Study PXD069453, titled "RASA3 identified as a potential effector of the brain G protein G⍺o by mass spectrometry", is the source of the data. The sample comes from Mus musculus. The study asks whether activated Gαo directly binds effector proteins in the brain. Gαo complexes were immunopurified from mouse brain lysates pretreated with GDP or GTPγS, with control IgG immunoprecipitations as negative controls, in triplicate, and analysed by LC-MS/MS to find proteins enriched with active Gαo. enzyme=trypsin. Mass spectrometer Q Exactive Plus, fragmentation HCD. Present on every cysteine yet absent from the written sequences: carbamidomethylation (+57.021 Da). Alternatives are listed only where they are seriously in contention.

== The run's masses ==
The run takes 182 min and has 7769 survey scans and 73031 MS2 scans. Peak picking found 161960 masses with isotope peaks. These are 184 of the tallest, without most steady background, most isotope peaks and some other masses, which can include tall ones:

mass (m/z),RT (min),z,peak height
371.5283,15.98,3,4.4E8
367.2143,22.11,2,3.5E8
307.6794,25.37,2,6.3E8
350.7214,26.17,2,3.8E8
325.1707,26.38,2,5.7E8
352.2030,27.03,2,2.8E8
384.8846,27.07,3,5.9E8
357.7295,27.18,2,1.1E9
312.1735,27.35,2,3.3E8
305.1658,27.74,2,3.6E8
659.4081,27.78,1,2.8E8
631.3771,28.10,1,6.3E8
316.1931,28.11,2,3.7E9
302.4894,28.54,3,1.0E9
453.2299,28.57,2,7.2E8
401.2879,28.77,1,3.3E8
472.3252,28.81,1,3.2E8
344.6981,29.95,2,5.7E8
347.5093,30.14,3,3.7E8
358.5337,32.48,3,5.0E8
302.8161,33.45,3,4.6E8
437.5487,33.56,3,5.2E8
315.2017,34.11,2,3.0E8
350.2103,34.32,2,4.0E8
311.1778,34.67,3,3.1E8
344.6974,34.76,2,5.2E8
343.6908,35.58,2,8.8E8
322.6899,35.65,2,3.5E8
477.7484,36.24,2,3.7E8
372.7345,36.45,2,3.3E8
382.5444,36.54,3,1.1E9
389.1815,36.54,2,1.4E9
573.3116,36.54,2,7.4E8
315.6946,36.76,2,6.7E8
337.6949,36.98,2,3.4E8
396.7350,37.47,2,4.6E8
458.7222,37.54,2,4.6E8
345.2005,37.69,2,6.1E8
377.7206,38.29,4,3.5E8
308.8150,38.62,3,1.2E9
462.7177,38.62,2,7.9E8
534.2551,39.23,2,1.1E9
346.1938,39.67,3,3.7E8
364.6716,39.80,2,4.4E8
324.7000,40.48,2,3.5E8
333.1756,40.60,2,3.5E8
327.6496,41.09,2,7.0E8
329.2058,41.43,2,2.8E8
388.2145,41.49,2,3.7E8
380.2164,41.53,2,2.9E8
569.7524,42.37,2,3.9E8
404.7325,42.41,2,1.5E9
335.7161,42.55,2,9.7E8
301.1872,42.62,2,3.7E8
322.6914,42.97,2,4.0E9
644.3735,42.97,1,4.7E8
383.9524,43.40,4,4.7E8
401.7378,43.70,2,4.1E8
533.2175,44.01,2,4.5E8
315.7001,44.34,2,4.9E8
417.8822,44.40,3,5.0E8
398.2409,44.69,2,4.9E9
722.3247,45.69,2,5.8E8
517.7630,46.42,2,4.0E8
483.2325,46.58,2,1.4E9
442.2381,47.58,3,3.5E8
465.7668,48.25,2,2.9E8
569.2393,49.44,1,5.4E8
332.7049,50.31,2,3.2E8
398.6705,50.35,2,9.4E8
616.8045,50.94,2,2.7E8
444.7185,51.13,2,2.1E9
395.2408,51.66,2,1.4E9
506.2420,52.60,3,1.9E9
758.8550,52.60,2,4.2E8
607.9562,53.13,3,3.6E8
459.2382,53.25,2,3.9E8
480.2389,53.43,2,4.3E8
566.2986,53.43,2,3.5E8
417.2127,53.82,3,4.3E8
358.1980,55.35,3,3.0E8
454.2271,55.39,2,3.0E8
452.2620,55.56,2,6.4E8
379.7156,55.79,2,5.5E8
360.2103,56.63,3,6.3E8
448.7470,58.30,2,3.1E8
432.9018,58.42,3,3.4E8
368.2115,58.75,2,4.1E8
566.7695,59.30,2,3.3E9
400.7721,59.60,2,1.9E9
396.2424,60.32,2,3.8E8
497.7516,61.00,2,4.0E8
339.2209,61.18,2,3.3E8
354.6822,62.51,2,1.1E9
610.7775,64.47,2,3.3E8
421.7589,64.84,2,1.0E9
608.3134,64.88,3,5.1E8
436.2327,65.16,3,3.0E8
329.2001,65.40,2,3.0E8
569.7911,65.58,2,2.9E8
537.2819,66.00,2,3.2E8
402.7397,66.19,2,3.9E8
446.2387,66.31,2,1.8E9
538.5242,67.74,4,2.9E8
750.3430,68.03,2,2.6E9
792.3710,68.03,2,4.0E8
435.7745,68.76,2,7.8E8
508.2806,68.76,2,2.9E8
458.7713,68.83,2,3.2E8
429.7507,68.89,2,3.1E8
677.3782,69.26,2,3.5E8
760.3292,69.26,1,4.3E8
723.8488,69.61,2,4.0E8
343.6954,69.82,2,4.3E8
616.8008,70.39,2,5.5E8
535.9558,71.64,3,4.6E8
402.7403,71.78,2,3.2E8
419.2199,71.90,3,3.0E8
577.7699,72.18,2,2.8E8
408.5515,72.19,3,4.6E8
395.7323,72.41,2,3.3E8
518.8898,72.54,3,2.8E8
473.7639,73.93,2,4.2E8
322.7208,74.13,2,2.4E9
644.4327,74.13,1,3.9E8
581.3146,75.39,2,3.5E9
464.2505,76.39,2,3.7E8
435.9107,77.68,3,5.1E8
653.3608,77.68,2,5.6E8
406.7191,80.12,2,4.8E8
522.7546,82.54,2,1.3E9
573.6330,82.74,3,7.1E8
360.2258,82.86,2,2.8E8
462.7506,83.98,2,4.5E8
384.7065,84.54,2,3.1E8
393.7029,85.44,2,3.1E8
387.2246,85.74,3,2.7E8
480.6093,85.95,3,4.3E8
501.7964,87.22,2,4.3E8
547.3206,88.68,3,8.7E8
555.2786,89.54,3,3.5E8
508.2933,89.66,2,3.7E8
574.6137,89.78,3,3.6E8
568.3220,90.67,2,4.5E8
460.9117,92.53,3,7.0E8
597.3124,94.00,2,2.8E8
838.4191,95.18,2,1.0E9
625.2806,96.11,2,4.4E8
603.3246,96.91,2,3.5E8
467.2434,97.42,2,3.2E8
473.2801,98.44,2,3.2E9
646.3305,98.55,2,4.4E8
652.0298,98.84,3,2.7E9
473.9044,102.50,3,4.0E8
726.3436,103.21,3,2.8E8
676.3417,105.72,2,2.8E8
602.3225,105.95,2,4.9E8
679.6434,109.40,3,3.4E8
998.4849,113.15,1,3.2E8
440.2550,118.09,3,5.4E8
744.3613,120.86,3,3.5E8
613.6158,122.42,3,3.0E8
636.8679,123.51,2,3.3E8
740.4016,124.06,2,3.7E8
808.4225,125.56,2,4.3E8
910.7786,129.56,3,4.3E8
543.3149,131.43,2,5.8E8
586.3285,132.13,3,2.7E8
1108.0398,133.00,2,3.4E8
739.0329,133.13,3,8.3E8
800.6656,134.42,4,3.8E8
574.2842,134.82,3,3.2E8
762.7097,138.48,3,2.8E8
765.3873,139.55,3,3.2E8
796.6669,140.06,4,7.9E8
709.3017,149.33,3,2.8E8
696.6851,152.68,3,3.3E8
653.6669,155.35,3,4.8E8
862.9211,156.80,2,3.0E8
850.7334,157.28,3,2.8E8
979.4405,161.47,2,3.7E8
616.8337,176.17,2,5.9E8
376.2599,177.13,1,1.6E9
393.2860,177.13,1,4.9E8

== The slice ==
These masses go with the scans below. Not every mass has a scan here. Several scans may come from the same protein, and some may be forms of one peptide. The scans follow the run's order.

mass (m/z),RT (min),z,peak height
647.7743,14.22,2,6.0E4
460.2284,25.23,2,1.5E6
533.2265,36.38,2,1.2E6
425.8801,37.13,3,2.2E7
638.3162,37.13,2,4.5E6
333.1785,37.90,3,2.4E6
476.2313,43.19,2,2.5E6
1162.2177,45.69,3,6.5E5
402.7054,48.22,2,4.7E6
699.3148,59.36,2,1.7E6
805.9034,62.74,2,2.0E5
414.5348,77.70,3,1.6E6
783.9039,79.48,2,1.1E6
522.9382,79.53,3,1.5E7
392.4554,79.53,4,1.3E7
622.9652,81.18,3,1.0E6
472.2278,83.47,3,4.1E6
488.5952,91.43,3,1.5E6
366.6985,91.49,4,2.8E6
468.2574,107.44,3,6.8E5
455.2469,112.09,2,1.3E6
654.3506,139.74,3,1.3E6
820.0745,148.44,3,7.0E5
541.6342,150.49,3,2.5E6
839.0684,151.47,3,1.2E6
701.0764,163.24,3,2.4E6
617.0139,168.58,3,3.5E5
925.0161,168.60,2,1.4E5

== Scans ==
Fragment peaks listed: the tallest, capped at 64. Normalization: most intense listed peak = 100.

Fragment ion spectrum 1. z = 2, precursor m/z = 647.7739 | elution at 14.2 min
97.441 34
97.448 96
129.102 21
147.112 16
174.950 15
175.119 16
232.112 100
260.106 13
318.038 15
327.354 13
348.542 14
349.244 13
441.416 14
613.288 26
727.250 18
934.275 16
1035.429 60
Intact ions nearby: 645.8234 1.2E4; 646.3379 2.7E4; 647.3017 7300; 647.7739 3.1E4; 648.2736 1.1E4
Matches:
1. CVPNHCEHGGK 60%
Protein: Contactin-associated protein-like 2 (Cntnap2, Q9CPW0), if the peptide is right
Fragment ions:
y_1-H2O	129.102
y_1	147.112
a_2	232.112
b_2	260.106
y_9	1035.429

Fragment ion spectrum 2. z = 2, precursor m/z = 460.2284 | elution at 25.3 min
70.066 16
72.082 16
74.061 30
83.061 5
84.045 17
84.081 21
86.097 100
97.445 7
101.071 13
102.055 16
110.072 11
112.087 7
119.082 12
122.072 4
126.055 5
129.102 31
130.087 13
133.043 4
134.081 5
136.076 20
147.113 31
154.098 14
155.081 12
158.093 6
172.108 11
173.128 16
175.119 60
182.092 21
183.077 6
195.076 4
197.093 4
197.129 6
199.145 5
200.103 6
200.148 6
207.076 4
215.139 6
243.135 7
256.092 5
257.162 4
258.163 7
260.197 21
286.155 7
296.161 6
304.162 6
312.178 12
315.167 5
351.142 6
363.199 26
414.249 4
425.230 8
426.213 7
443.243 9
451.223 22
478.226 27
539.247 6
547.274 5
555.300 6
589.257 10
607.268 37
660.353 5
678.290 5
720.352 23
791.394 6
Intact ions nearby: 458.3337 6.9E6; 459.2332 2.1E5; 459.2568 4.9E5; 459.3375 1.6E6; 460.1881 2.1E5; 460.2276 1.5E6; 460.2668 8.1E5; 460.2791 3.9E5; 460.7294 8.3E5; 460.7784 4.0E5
Matches:
1. QALEDSTR 99%
Protein: Calmin (Clmn, Q8C5W0)
Fragment ions:
Imm-T	74.061
Imm-E-H2O	84.045
Imm-L/I	86.097
a_1	101.071
Imm-E	102.055
Imm-R-NH3	112.087
y_1-NH3	158.093
a_2	172.108
y_1	175.119
b_2-H2O	182.092
b_2-NH3	183.077
b_2	200.103
int(LE-CO)	215.139
int(LE)	243.135
b_3-NH3	296.161
y_3	363.199
prec-H2O^2+	451.223
y_4	478.226
b_5-H2O	539.247
y_5-H2O	589.257
y_5	607.268
y_6	720.352
y_7	791.394

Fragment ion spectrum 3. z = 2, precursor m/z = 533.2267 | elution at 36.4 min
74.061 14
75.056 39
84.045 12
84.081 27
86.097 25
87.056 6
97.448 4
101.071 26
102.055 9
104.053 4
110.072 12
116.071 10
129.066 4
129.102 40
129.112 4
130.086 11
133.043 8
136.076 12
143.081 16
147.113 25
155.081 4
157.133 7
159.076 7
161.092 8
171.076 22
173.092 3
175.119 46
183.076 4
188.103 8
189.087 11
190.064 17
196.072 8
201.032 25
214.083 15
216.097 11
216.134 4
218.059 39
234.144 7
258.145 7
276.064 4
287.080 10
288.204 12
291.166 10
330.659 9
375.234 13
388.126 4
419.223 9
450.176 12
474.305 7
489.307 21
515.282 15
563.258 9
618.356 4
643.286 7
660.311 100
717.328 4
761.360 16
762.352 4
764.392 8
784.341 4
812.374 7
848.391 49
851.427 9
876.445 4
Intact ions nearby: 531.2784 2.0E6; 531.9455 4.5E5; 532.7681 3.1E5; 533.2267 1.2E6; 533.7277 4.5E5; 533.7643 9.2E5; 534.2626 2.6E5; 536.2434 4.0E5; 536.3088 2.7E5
Matches:
1. GCSTPLCDR 99%
Protein: Fatty acid CoA ligase Acsl3 (Acsl3, Q9CZW4)
Fragment ions:
Imm-T	74.061
Imm-L/I	86.097
Imm-R	129.112
Imm-C(cam)	133.043
y_1	175.119
a_2	190.064
b_2	218.059
b_3-H2O	287.080
y_5^2+	330.659
b_4-H2O	388.126
y_3	450.176
y_4	563.258
y_5-NH3	643.286
y_5	660.311
y_6	761.360
y_7	848.391

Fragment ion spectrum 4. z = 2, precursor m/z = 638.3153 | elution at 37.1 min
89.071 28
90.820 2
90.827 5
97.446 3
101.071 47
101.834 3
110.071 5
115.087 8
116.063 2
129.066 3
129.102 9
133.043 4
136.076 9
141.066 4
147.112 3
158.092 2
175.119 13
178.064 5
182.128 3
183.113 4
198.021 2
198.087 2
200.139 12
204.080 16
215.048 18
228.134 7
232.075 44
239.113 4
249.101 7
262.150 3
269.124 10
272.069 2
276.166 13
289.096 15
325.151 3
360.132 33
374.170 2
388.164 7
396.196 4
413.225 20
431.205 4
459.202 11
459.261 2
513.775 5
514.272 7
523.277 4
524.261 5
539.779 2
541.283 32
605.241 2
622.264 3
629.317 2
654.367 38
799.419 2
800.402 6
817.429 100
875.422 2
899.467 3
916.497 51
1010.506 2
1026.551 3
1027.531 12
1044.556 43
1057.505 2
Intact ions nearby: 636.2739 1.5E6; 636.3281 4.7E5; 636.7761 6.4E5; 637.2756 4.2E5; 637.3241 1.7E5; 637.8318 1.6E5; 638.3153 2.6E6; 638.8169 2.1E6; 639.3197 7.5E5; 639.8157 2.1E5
Matches:
1. ACQVYIQHTR 99%
Protein: Protein flightless-1 homolog (Flii, Q9JJ28)
Fragment ions:
Imm-Q	101.071
Imm-H	110.071
Imm-C(cam)	133.043
Imm-Y	136.076
y_1-NH3	158.092
y_1	175.119
int(QV-CO)	200.139
a_2	204.080
int(QV)	228.134
b_2	232.075
int(HT)	239.113
y_2	276.166
int(CQ)	289.096
b_3	360.132
int(CQV)	388.164
y_3-NH3	396.196
y_3	413.225
a_4	431.205
b_4	459.202
y_8-H2O^2+	513.775
y_8-NH3^2+	514.272
y_4-H2O	523.277
y_4-NH3	524.261
y_4	541.283
b_5-NH3	605.241
b_5	622.264
y_5	654.367
y_6-H2O	799.419
y_6-NH3	800.402
y_6	817.429
y_7-NH3	899.467
y_7	916.497
y_8-H2O	1026.551
y_8-NH3	1027.531
y_8	1044.556

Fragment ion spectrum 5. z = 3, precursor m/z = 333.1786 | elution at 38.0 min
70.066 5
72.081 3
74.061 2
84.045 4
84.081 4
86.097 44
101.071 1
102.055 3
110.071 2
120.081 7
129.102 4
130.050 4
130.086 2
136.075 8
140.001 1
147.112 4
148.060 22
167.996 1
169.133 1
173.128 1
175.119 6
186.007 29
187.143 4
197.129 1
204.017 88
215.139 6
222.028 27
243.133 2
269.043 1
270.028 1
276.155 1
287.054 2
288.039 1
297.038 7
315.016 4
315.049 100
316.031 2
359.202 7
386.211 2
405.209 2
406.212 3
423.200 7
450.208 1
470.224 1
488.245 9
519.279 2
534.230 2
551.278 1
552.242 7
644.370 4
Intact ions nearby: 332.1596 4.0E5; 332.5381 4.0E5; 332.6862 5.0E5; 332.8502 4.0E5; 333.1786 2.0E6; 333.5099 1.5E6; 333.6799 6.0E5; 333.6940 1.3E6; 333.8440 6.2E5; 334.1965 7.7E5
Matches:
1. ITYTDSGLK 90%
Protein: Rotatin (Rttn, Q8R4Y8)
Fragment ions:
y_1^2+	74.061
Imm-K-NH3	84.081
Imm-L/I	86.097
y_1-H2O	129.102
y_1-NH3	130.086
Imm-Y	136.075
y_1	147.112
a_2	187.143
b_2-H2O	197.129
b_2	215.139
y_5	519.279

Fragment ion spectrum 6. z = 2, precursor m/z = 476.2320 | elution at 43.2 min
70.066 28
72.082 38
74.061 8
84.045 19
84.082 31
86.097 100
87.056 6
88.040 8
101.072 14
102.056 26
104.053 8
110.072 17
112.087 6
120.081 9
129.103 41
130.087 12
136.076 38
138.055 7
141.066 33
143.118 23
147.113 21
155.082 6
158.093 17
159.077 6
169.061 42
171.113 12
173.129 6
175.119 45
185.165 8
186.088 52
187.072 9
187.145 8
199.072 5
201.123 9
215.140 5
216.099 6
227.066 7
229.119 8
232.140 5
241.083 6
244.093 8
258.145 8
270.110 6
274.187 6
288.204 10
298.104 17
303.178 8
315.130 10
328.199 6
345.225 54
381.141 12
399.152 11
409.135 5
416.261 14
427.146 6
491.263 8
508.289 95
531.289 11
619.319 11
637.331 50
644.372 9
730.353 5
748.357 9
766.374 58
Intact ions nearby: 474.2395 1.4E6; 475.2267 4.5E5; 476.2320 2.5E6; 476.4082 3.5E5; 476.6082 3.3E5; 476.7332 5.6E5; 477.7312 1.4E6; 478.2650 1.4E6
Matches:
1. ANEEYGLR 99%
Protein: Tight junction protein 2 (Tjp2, Q9Z0U1)
Fragment ions:
Imm-E-H2O	84.045
Imm-L/I	86.097
Imm-N	87.056
Imm-E	102.056
Imm-R-NH3	112.087
Imm-Y	136.076
int(GL-CO)	143.118
a_2	158.093
b_2-NH3	169.061
int(GL)	171.113
y_1	175.119
b_2	186.088
int(NE-CO)	216.099
int(NE)	244.093
y_2	288.204
b_3-NH3	298.104
b_3	315.130
y_3-NH3	328.199
y_3	345.225
b_4-NH3	427.146
y_4-NH3	491.263
y_4	508.289
y_5-H2O	619.319
y_5	637.331
y_6-H2O	748.357
y_6	766.374

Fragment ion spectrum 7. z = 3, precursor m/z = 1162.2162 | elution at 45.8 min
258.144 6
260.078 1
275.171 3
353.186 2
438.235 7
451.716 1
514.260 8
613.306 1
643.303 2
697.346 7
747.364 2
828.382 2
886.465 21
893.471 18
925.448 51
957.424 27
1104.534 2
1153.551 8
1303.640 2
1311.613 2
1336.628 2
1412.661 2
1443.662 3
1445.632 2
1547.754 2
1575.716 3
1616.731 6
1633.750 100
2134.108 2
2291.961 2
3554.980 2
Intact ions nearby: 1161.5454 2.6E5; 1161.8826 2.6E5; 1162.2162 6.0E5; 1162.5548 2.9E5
Matches: none found

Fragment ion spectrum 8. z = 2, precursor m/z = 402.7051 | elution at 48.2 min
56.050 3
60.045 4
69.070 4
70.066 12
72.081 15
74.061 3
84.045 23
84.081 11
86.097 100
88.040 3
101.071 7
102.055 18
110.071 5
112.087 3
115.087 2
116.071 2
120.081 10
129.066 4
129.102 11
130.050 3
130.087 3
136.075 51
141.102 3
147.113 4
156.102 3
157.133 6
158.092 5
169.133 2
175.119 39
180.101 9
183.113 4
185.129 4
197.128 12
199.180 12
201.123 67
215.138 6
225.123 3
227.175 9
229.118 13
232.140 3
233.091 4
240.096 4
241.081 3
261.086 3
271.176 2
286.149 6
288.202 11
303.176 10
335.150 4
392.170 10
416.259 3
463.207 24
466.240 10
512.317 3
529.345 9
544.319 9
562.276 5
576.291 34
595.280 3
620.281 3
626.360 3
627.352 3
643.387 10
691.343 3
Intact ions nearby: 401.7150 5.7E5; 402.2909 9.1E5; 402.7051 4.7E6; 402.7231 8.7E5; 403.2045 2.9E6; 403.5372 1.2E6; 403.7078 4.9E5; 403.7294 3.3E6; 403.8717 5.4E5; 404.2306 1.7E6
Matches:
1. DILACGR 95%
Protein: Tight junction protein 2 (Tjp2, Q9Z0U1)
Fragment ions:
Imm-L/I	86.097
a_1	88.040
Imm-R-NH3	112.087
int(LA-CO)	157.133
y_1-NH3	158.092
y_1	175.119
int(LA)	185.129
int(IL-CO)	199.180
a_2	201.123
int(IL)	227.175
b_2	229.118
y_2	232.140
y_3	392.170
y_4	463.207
y_5	576.291

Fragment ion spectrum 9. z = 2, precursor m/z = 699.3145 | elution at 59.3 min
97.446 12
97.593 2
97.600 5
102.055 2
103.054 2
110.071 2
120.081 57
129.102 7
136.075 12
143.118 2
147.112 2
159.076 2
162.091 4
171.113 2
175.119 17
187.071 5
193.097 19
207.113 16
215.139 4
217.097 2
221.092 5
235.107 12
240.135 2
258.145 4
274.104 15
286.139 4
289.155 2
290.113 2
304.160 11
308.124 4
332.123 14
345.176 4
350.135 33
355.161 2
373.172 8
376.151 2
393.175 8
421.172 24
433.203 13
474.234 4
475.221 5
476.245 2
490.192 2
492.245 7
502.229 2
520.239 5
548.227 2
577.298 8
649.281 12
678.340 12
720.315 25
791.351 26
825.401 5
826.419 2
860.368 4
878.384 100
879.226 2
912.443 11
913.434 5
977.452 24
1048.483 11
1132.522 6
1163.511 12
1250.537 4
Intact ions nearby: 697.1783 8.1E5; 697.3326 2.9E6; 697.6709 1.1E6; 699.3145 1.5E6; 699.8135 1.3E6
Matches:
1. FSDAVSAATDEER 99%
Protein: Rho GTPase-activating protein 32 (Arhgap32, Q811P8)
Fragment ions:
Imm-E	102.055
Imm-F	120.081
int(AV-CO)	143.118
int(SA)	159.076
int(AV)	171.113
y_1	175.119
int(DA)	187.071
a_2	207.113
b_2-H2O	217.097
b_2	235.107
int(AVS-H2O)	240.135
int(AVS)	258.145
int(SDA)	274.104
int(DAV)	286.139
y_2	304.160
b_3-H2O	332.123
b_3	350.135
int(SDAV)	373.172
a_4	393.175
b_4	421.172
y_3	433.203
a_5	492.245
b_5-H2O	502.229
b_5	520.239
y_4	548.227
y_5	649.281
y_6	720.315
y_7	791.351
y_8-H2O	860.368
y_8	878.384
y_9	977.452
y_10	1048.483
y_11	1163.511
y_12	1250.537

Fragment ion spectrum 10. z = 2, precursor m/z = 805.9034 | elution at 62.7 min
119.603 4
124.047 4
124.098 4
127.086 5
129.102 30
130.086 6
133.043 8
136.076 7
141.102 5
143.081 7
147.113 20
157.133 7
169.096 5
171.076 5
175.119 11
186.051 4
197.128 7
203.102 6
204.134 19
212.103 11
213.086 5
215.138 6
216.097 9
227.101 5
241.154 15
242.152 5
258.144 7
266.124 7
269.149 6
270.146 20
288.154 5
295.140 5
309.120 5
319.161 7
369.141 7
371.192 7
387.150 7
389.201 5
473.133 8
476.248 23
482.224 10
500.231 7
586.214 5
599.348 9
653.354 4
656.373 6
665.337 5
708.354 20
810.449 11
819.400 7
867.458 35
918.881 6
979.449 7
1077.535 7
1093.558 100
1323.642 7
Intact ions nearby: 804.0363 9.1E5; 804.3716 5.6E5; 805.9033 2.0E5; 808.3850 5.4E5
Matches:
1. SSITEPEGPGGPNIQK 99%
Protein: Apoptosis-stimulating of p53 protein 1 (Ppp1r13b, Q62415)
Fragment ions:
y_1-H2O	129.102
y_1-NH3	130.086
y_1	147.113
int(IT-H2O)	197.128
int(PN)	212.103
int(IT)	215.138
int(EP)	227.101
y_2-NH3	258.144
b_3-H2O	270.146
b_3	288.154
b_4-H2O	371.192
b_4	389.201
b_5-H2O	500.231
y_5	599.348
y_6	656.373
y_8	810.449
y_9	867.458
y_11	1093.558
y_13	1323.642

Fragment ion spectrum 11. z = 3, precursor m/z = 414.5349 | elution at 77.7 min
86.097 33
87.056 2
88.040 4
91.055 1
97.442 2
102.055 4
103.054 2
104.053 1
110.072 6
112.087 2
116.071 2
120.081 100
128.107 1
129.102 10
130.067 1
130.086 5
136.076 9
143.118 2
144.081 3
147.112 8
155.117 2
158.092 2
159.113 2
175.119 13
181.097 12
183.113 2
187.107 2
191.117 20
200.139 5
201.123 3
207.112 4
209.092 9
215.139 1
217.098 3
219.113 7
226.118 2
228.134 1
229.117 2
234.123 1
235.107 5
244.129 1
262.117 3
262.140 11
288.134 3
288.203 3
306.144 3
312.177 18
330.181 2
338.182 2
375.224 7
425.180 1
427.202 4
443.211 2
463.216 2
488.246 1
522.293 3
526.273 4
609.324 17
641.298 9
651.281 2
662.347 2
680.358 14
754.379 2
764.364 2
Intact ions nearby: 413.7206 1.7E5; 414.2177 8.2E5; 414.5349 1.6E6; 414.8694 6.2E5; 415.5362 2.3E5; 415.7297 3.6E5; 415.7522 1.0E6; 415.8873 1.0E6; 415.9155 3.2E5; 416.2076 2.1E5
Matches:
1. EPFNIDVDHR 99%
Protein: Contactin-associated protein-like 2 (Cntnap2, Q9CPW0)
Fragment ions:
Imm-L/I	86.097
Imm-N	87.056
Imm-D	88.040
a_1	102.055
Imm-H	110.072
Imm-R-NH3	112.087
Imm-F	120.081
y_1-NH3	158.092
y_1	175.119
int(NI-CO)	200.139
int(ID-CO)	201.123
b_2-H2O	209.092
int(NI)	228.134
int(ID)	229.117
int(FN-CO)	234.123
int(FN)	262.117
y_2	312.177
y_3	427.202
int(IDVD)	443.211
y_4	526.273
y_5	641.298
y_6	754.379

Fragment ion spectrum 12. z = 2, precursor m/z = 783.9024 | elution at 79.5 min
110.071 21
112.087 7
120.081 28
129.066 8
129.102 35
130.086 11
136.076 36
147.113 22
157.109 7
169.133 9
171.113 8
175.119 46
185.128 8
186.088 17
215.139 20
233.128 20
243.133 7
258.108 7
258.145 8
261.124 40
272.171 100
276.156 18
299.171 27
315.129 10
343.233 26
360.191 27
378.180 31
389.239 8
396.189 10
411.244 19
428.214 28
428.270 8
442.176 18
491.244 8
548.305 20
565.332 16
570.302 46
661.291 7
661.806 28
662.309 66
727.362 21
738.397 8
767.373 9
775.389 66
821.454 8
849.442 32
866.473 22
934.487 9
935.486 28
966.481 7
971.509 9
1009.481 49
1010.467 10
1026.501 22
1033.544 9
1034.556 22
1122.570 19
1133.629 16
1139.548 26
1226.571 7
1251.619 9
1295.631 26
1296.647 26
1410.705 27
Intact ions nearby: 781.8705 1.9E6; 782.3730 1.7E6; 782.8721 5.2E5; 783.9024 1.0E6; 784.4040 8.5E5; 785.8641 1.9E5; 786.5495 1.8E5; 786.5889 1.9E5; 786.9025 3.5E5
Matches:
1. LGQELCGMLHRPR 99%
Protein: Protein flightless-1 homolog (Flii, Q9JJ28)
Fragment ions:
Imm-H	110.071
Imm-R-NH3	112.087
y_1-H2O	157.109
b_2	171.113
y_1	175.119
int(GQ)	186.088
int(EL-CO)	215.139
int(EL)	243.133
int(QE)	258.108
y_2	272.171
b_3	299.171
int(GQE)	315.129
y_3-NH3	411.244
b_4	428.214
y_3	428.270
y_4-NH3	548.305
y_4	565.332
y_9^2+	570.302
y_12^2+	727.362
prec-NH3^2+	775.389
y_7-NH3	849.442
y_7	866.473
y_8-NH3	1009.481
y_8	1026.501
y_9-NH3	1122.570
b_10	1139.548
y_10-NH3	1251.619
b_11	1295.631

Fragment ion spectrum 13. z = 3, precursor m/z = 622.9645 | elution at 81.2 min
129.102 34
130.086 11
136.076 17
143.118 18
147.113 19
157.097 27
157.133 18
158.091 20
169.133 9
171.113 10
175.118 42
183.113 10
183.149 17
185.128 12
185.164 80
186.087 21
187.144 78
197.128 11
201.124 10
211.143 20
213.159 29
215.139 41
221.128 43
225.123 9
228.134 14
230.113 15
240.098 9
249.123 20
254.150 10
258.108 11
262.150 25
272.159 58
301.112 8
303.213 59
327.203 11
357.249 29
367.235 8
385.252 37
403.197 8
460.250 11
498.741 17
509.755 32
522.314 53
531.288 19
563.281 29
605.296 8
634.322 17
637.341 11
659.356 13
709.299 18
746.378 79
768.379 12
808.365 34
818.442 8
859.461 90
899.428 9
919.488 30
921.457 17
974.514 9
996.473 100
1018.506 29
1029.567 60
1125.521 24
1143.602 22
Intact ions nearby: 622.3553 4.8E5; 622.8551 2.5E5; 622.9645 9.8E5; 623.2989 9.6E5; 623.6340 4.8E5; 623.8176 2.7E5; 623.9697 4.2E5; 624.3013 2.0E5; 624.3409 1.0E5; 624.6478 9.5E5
Matches:
1. VLNADTQEPMMDHPLR 99%
Protein: Amyloid-beta A4 precursor protein-binding family A member 1 (Apba1, B2RUJ5)
Fragment ions:
y_1-NH3	158.091
y_1	175.118
a_2	185.164
b_2	213.159
int(NAD)	301.112
b_3	327.203
y_3	385.252
y_8^2+	498.741
y_4	522.314
y_5	637.341
y_6	768.379
y_7	899.428
y_8	996.473
y_9	1125.521

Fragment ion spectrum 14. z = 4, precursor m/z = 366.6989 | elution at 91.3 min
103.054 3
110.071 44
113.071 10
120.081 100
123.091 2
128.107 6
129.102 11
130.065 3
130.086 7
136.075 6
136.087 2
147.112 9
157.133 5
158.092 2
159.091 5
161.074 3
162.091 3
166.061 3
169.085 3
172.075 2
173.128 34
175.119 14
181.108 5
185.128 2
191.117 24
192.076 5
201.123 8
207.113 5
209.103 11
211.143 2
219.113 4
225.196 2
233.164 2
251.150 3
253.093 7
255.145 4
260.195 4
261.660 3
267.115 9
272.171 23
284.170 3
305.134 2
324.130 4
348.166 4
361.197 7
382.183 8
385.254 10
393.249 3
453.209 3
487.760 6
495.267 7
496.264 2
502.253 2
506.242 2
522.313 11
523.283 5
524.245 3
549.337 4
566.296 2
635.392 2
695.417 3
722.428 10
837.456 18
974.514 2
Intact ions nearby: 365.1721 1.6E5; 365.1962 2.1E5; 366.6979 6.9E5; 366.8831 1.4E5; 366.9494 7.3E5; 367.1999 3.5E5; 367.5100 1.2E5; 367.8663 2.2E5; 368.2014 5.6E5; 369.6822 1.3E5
Matches:
1. AFSIAHDSLHIPR 99%
Protein: Calmin (Clmn, Q8C5W0)
Fragment ions:
Imm-H	110.071
Imm-F	120.081
int(IA-CO)	157.133
y_1-NH3	158.092
int(SI-CO)	173.128
y_1	175.119
int(AH-CO)	181.108
int(IA)	185.128
a_2	191.117
int(SI)	201.123
int(AH)	209.103
int(IP)	211.143
b_2	219.113
int(LH)	251.150
int(HD)	253.093
y_2-NH3	255.145
y_4^2+	261.660
y_2	272.171
int(AHD)	324.130
y_3	385.254
int(HDSL)	453.209
y_8^2+	487.760
y_4	522.313
y_9^2+	523.283
y_5	635.392
y_6	722.428
y_7	837.456
y_8	974.514

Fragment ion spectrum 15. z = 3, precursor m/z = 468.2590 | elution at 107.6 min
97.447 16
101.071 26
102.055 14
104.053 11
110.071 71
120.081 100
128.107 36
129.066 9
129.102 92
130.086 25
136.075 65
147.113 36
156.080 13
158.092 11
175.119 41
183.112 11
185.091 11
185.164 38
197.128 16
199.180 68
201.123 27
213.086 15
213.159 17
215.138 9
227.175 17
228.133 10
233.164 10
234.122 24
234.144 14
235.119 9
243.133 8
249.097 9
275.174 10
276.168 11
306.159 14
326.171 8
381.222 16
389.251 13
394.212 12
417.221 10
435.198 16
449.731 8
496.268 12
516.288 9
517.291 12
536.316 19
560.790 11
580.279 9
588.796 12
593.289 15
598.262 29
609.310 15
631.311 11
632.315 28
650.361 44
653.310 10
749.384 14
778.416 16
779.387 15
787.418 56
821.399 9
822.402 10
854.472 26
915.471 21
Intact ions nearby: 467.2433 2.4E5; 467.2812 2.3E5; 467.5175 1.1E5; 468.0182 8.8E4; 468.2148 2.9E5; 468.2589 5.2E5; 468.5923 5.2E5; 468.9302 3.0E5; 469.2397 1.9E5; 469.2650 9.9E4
Matches:
1. LLNFQHNFITR 99%
Protein: Leucine-rich repeat-containing protein 49 (Lrrc49, Q91YK0)
Fragment ions:
Imm-Q	101.071
Imm-H	110.071
Imm-F	120.081
y_1-NH3	158.092
y_1	175.119
a_2	199.180
b_2	227.175
y_2	276.168
y_3	389.251
y_6^2+	394.212
y_7-NH3^2+	449.731
y_4	536.316
y_9-NH3^2+	580.279
y_9^2+	588.796
y_5	650.361
y_6	787.418
y_7	915.471

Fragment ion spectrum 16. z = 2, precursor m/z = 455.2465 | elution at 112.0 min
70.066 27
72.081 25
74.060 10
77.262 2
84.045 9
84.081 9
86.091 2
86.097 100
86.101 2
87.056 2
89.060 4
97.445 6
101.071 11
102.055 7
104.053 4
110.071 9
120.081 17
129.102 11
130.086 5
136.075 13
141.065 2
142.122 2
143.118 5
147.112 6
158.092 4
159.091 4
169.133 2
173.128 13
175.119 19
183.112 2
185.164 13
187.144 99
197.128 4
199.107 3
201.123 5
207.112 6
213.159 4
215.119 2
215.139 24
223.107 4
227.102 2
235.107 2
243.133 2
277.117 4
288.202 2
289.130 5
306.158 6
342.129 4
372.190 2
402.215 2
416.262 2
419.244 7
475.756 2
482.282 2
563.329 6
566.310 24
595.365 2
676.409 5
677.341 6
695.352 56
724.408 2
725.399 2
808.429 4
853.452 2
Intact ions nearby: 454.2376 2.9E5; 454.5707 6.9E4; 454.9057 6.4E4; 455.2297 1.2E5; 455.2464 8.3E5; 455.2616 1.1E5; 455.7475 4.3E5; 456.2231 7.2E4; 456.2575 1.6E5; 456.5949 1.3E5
Matches:
1. TLEFLMR 99%
Protein: Rho GTPase-activating protein 32 (Arhgap32, Q811P8) (or a close relative)
Fragment ions:
a_1	74.060
Imm-E-H2O	84.045
Imm-L/I	86.097
Imm-E	102.055
Imm-M	104.053
Imm-F	120.081
y_1-NH3	158.092
y_1	175.119
a_2	187.144
b_2-H2O	197.128
b_2	215.139
int(LE)	243.133
int(EF)	277.117
y_2-NH3	289.130
y_2	306.158
y_3-NH3	402.215
y_3	419.244
y_4	566.310
y_5-H2O	677.341
y_5	695.352
y_6	808.429

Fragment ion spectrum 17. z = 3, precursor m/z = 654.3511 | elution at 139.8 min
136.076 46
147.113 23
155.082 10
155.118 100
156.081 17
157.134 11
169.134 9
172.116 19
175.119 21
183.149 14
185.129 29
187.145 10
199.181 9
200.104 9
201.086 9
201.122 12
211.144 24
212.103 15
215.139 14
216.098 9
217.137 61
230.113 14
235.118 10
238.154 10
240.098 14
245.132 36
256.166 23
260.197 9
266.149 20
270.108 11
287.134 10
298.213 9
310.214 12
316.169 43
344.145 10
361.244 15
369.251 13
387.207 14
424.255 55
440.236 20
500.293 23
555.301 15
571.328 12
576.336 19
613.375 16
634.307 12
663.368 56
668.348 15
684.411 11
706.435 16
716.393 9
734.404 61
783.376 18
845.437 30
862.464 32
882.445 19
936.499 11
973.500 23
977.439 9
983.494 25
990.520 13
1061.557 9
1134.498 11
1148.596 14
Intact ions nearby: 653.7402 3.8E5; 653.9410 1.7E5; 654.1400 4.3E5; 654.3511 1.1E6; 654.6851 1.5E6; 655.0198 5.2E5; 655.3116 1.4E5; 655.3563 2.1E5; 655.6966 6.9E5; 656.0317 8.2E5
Matches:
1. MLALALAESAQQASSQTLK 99%
Protein: Rho GTPase-activating protein 32 (Arhgap32, Q811P8)
Fragment ions:
y_1	147.113
a_2	217.137
b_2	245.132
int(ALA)	256.166
y_2	260.197
int(SAQ)	287.134
int(LAL)	298.213
b_3	316.169
y_3	361.244
int(LALA)	369.251
b_5	500.293
y_5	576.336
b_6	613.375
y_6	663.368
b_7	684.411
y_7-H2O	716.393
y_7	734.404
y_8-NH3	845.437
y_8	862.464
y_9-NH3	973.500
y_9	990.520
y_10	1061.557
y_11	1148.596

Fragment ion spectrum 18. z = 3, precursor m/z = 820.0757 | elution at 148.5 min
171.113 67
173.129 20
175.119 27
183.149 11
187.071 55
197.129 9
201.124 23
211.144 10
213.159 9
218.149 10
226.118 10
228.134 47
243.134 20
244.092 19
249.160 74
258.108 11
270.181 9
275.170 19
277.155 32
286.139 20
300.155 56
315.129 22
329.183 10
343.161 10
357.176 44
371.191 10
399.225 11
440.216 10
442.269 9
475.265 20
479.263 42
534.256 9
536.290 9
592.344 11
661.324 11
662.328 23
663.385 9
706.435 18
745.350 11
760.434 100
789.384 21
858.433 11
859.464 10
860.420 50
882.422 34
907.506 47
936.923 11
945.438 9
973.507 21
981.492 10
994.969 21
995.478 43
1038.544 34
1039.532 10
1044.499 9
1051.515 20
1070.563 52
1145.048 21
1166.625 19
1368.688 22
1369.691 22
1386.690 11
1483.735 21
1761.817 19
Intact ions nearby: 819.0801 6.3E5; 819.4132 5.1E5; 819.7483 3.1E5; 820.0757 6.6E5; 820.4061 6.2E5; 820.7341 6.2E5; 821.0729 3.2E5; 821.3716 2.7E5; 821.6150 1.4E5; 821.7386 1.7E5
Matches:
1. AVGEIVQDYDSDKMFPALGFGAK 90%
Protein: Copine-8 (Cpne8, Q9DC53)
Fragment ions:
b_2	171.113
y_2-NH3	201.124
y_2	218.149
b_3	228.134
y_3	275.170
int(VGE)	286.139
int(GEI)	300.155
a_4	329.183
int(VQD)	343.161
b_4	357.176
int(VGEI)	399.225
y_5	479.263
y_6	592.344
y_7	663.385
y_8	760.434
y_9	907.506
y_17-NH3^2+	936.923
y_17^2+	945.438
y_18^2+	994.969
y_18^2+ M+1	995.478
y_10	1038.544
y_19^2+	1051.515
y_11	1166.625
y_13	1368.688
y_13 M+1	1369.691
y_14	1483.735
y_16	1761.817

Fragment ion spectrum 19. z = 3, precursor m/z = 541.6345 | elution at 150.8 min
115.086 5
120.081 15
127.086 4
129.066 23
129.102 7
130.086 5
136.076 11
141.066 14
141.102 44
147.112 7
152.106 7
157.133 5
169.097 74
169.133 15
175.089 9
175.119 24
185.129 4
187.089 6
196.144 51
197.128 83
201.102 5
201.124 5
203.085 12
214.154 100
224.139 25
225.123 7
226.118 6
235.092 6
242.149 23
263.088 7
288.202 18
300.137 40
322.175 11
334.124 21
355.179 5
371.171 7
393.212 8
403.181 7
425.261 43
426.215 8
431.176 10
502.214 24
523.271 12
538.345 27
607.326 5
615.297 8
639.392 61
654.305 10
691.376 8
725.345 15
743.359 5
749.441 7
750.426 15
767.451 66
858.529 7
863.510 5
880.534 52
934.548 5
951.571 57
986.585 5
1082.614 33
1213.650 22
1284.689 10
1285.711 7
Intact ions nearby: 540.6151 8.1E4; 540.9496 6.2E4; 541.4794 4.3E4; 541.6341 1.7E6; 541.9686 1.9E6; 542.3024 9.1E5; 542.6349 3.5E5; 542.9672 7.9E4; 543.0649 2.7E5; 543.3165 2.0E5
Matches:
1. QLPAMMALQTLHLR 99%
Protein: Protein flightless-1 homolog (Flii, Q9JJ28)
Fragment ions:
int(PA-CO)	141.102
int(AL-CO)	157.133
int(PA)	169.097
int(AM-CO)	175.089
y_1	175.119
int(AL)	185.129
int(AM)	203.085
a_2	214.154
b_2-H2O	224.139
b_2-NH3	225.123
int(MM-CO)	235.092
b_2	242.149
int(MM)	263.088
y_2	288.202
int(PAM)	300.137
b_3-NH3	322.175
int(AMM)	334.124
b_4-NH3	393.212
y_3	425.261
int(PAMM)	431.176
int(PAMMA)	502.214
b_5-H2O	523.271
y_4	538.345
y_10^2+	607.326
int(PAMMAL)	615.297
y_5	639.392
b_6-H2O	654.305
y_12^2+	691.376
b_7-H2O	725.345
b_7	743.359
y_6-H2O	749.441
y_6-NH3	750.426
y_6	767.451
y_7-NH3	863.510
y_7	880.534
y_8-NH3	934.548
y_8	951.571
y_9	1082.614
y_10	1213.650
y_11	1284.689

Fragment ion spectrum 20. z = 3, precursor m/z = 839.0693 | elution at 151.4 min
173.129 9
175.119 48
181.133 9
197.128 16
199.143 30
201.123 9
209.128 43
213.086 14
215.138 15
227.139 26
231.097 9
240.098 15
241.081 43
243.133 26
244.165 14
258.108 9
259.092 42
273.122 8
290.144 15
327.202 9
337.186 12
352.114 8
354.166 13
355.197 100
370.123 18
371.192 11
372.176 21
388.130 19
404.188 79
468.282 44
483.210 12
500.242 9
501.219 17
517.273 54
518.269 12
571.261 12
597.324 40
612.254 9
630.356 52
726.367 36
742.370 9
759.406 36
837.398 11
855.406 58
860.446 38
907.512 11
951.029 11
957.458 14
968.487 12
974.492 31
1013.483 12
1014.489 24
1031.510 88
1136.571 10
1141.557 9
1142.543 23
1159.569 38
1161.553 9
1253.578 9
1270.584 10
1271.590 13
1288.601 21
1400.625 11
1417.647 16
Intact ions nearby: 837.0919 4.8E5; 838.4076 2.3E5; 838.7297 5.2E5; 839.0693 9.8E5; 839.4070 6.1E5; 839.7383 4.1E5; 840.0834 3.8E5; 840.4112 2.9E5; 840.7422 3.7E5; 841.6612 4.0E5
Matches: no peptide assigned

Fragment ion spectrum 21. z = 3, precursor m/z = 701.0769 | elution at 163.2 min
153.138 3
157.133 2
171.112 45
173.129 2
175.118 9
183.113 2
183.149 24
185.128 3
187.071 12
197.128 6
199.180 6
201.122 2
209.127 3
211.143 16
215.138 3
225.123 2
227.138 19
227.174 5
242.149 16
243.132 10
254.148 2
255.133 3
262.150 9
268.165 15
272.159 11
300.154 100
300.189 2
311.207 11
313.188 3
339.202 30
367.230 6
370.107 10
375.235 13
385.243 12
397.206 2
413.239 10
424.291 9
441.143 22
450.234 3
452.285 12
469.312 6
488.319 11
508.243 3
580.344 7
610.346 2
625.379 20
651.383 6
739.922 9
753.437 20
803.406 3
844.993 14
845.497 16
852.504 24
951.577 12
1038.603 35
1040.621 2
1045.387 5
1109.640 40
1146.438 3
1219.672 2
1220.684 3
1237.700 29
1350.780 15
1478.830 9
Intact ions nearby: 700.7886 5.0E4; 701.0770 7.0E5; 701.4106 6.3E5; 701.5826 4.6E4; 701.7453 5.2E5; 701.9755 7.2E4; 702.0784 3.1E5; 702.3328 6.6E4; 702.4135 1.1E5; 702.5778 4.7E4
Matches:
1. LGELPLGALQASVVQHLLSR 99%
Protein: Proline rich 36 (Prr36, E9PV26)
Fragment ions:
int(AL-CO)	157.133
b_2	171.112
int(LS-CO)	173.129
y_1	175.118
int(LS-H2O)	183.113
int(LP-CO)	183.149
int(AL)	185.128
int(GE)	187.071
int(LL-CO)	199.180
int(LS)	201.122
int(LP)	211.143
int(EL-CO)	215.138
int(EL-H2O)	225.123
int(LL)	227.174
int(LQ)	242.149
int(EL)	243.132
y_2	262.150
int(PLG)	268.165
a_3	272.159
b_3	300.154
y_5^2+	313.188
int(PLGA)	339.202
y_3	375.235
a_4	385.243
int(GELP)	397.206
b_4	413.239
int(PLGAL)	452.285
y_4	488.319
int(PLGALQ)	580.344
y_11-H2O^2+	610.346
y_5	625.379
y_14^2+	739.922
y_6	753.437
y_16^2+	844.993
y_16^2+ M+1	845.497
y_7	852.504
y_8	951.577
y_9	1038.603
y_10	1109.640
y_11-NH3	1220.684
y_11	1237.700
y_12	1350.780
y_14	1478.830

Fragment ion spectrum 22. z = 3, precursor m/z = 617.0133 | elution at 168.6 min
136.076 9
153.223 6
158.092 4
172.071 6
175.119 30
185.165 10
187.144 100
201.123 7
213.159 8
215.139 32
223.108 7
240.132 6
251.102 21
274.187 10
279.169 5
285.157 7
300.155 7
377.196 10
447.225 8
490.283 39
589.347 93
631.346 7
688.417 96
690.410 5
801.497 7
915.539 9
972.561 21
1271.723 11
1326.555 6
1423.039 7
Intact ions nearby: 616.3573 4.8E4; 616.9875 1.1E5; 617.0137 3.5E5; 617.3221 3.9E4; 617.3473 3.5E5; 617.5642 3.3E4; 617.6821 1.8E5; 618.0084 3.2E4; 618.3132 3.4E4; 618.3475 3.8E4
Matches:
1. TISYIADIGNIVVLMAR 99%
Protein: Amyloid-beta A4 precursor protein-binding family A member 1 (Apba1, B2RUJ5) (or a close relative)
Fragment ions:
Imm-Y	136.076
y_1-NH3	158.092
int(GN)	172.071
y_1	175.119
int(IV-CO)	185.165
a_2	187.144
int(IS)	201.123
int(IV)	213.159
b_2	215.139
int(SY-CO)	223.108
int(SY)	251.102
int(IGN)	285.157
int(IAD)	300.155
y_3	377.196
b_4-H2O	447.225
y_4	490.283
y_5	589.347
b_6-H2O	631.346
y_6	688.417
y_7	801.497
y_8	915.539
y_9	972.561
y_12	1271.723

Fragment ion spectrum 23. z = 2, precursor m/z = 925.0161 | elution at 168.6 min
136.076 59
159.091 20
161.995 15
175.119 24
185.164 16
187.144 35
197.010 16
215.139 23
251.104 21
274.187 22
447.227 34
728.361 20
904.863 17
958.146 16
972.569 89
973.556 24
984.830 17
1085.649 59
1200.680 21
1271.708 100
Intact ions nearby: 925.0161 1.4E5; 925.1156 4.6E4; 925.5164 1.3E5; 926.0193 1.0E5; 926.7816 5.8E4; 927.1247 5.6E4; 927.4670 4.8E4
Same neutral mass as scan 22, at another charge and at about the same time. Recurring here: scan 22's b_2, y_1, y_9 and y_12.
Matches:
1. TISYIADIGNIVVLMAR 90%
Protein: Amyloid-beta A4 precursor protein-binding family A member 1 (Apba1, B2RUJ5) (or a close relative)
Fragment ions:
Imm-Y	136.076
y_1	175.119
a_2	187.144
b_2	215.139
int(SY)	251.104
b_4-H2O	447.227
y_9	972.569
y_10	1085.649
y_11	1200.680
y_12	1271.708

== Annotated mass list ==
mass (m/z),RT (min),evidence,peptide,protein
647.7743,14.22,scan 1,CVPNHCEHGGK (uncertain),"Cntnap2, if the peptide is right"
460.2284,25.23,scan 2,QALEDSTR,Clmn
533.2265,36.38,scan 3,GCSTPLCDR,Acsl3
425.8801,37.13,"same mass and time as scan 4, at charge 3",ACQVYIQHTR,Flii
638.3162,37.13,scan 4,ACQVYIQHTR,Flii
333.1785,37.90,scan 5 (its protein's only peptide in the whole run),ITYTDSGLK,Rttn (rests on one peptide)
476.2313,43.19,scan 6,ANEEYGLR,Tjp2
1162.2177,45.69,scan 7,unknown,-
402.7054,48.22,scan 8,DILACGR,Tjp2
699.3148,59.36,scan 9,FSDAVSAATDEER,Arhgap32
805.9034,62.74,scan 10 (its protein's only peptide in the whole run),SSITEPEGPGGPNIQK,Ppp1r13b (rests on one peptide)
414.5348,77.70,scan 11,EPFNIDVDHR,Cntnap2
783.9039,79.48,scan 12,LGQELCGMLHRPR,Flii
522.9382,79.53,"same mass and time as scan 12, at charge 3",LGQELCGMLHRPR,Flii
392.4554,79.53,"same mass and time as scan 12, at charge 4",LGQELCGMLHRPR,Flii
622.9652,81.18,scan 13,VLNADTQEPMMDHPLR,Apba1
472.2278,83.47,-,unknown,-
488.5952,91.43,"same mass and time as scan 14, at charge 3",AFSIAHDSLHIPR,Clmn
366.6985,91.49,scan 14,AFSIAHDSLHIPR,Clmn
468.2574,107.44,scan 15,LLNFQHNFITR,Lrrc49
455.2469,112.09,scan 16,TLEFLMR,Arhgap32 (or a close relative)
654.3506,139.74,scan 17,MLALALAESAQQASSQTLK,Arhgap32
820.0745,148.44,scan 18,AVGEIVQDYDSDKMFPALGFGAK,Cpne8
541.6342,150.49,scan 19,QLPAMMALQTLHLR,Flii
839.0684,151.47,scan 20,unknown,-
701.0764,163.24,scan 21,LGELPLGALQASVVQHLLSR,Prr36
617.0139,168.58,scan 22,TISYIADIGNIVVLMAR,Apba1 (or a close relative)
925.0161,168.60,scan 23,TISYIADIGNIVVLMAR,Apba1 (or a close relative)

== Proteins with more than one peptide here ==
- Scans 2 and 14: 2 peptides of Calmin (Clmn, Q8C5W0). These scans cover residues 237-244 and 250-262 of its 1052 residues.
- Scans 4, 12 and 19: 3 peptides of Protein flightless-1 homolog (Flii, Q9JJ28). These scans cover residues 193-206, 803-815 and 1225-1234 of its 1271 residues.
- Scans 6 and 8: 2 peptides of Tight junction protein 2 (Tjp2, Q9Z0U1). These scans cover residues 295-302 and 577-583 of its 1167 residues.
- Scans 9, 16 and 17: 3 peptides of Rho GTPase-activating protein 32 (Arhgap32, Q811P8). These scans cover residues 466-478, 496-502 and 1044-1062 of its 2089 residues. 1 of the peptides could also come from a close relative.
- Scans 13, 22 and 23: 2 peptides of Amyloid-beta A4 precursor protein-binding family A member 1 (Apba1, B2RUJ5). These scans cover residues 533-565 of its 842 residues. 1 of the peptides could also come from a close relative.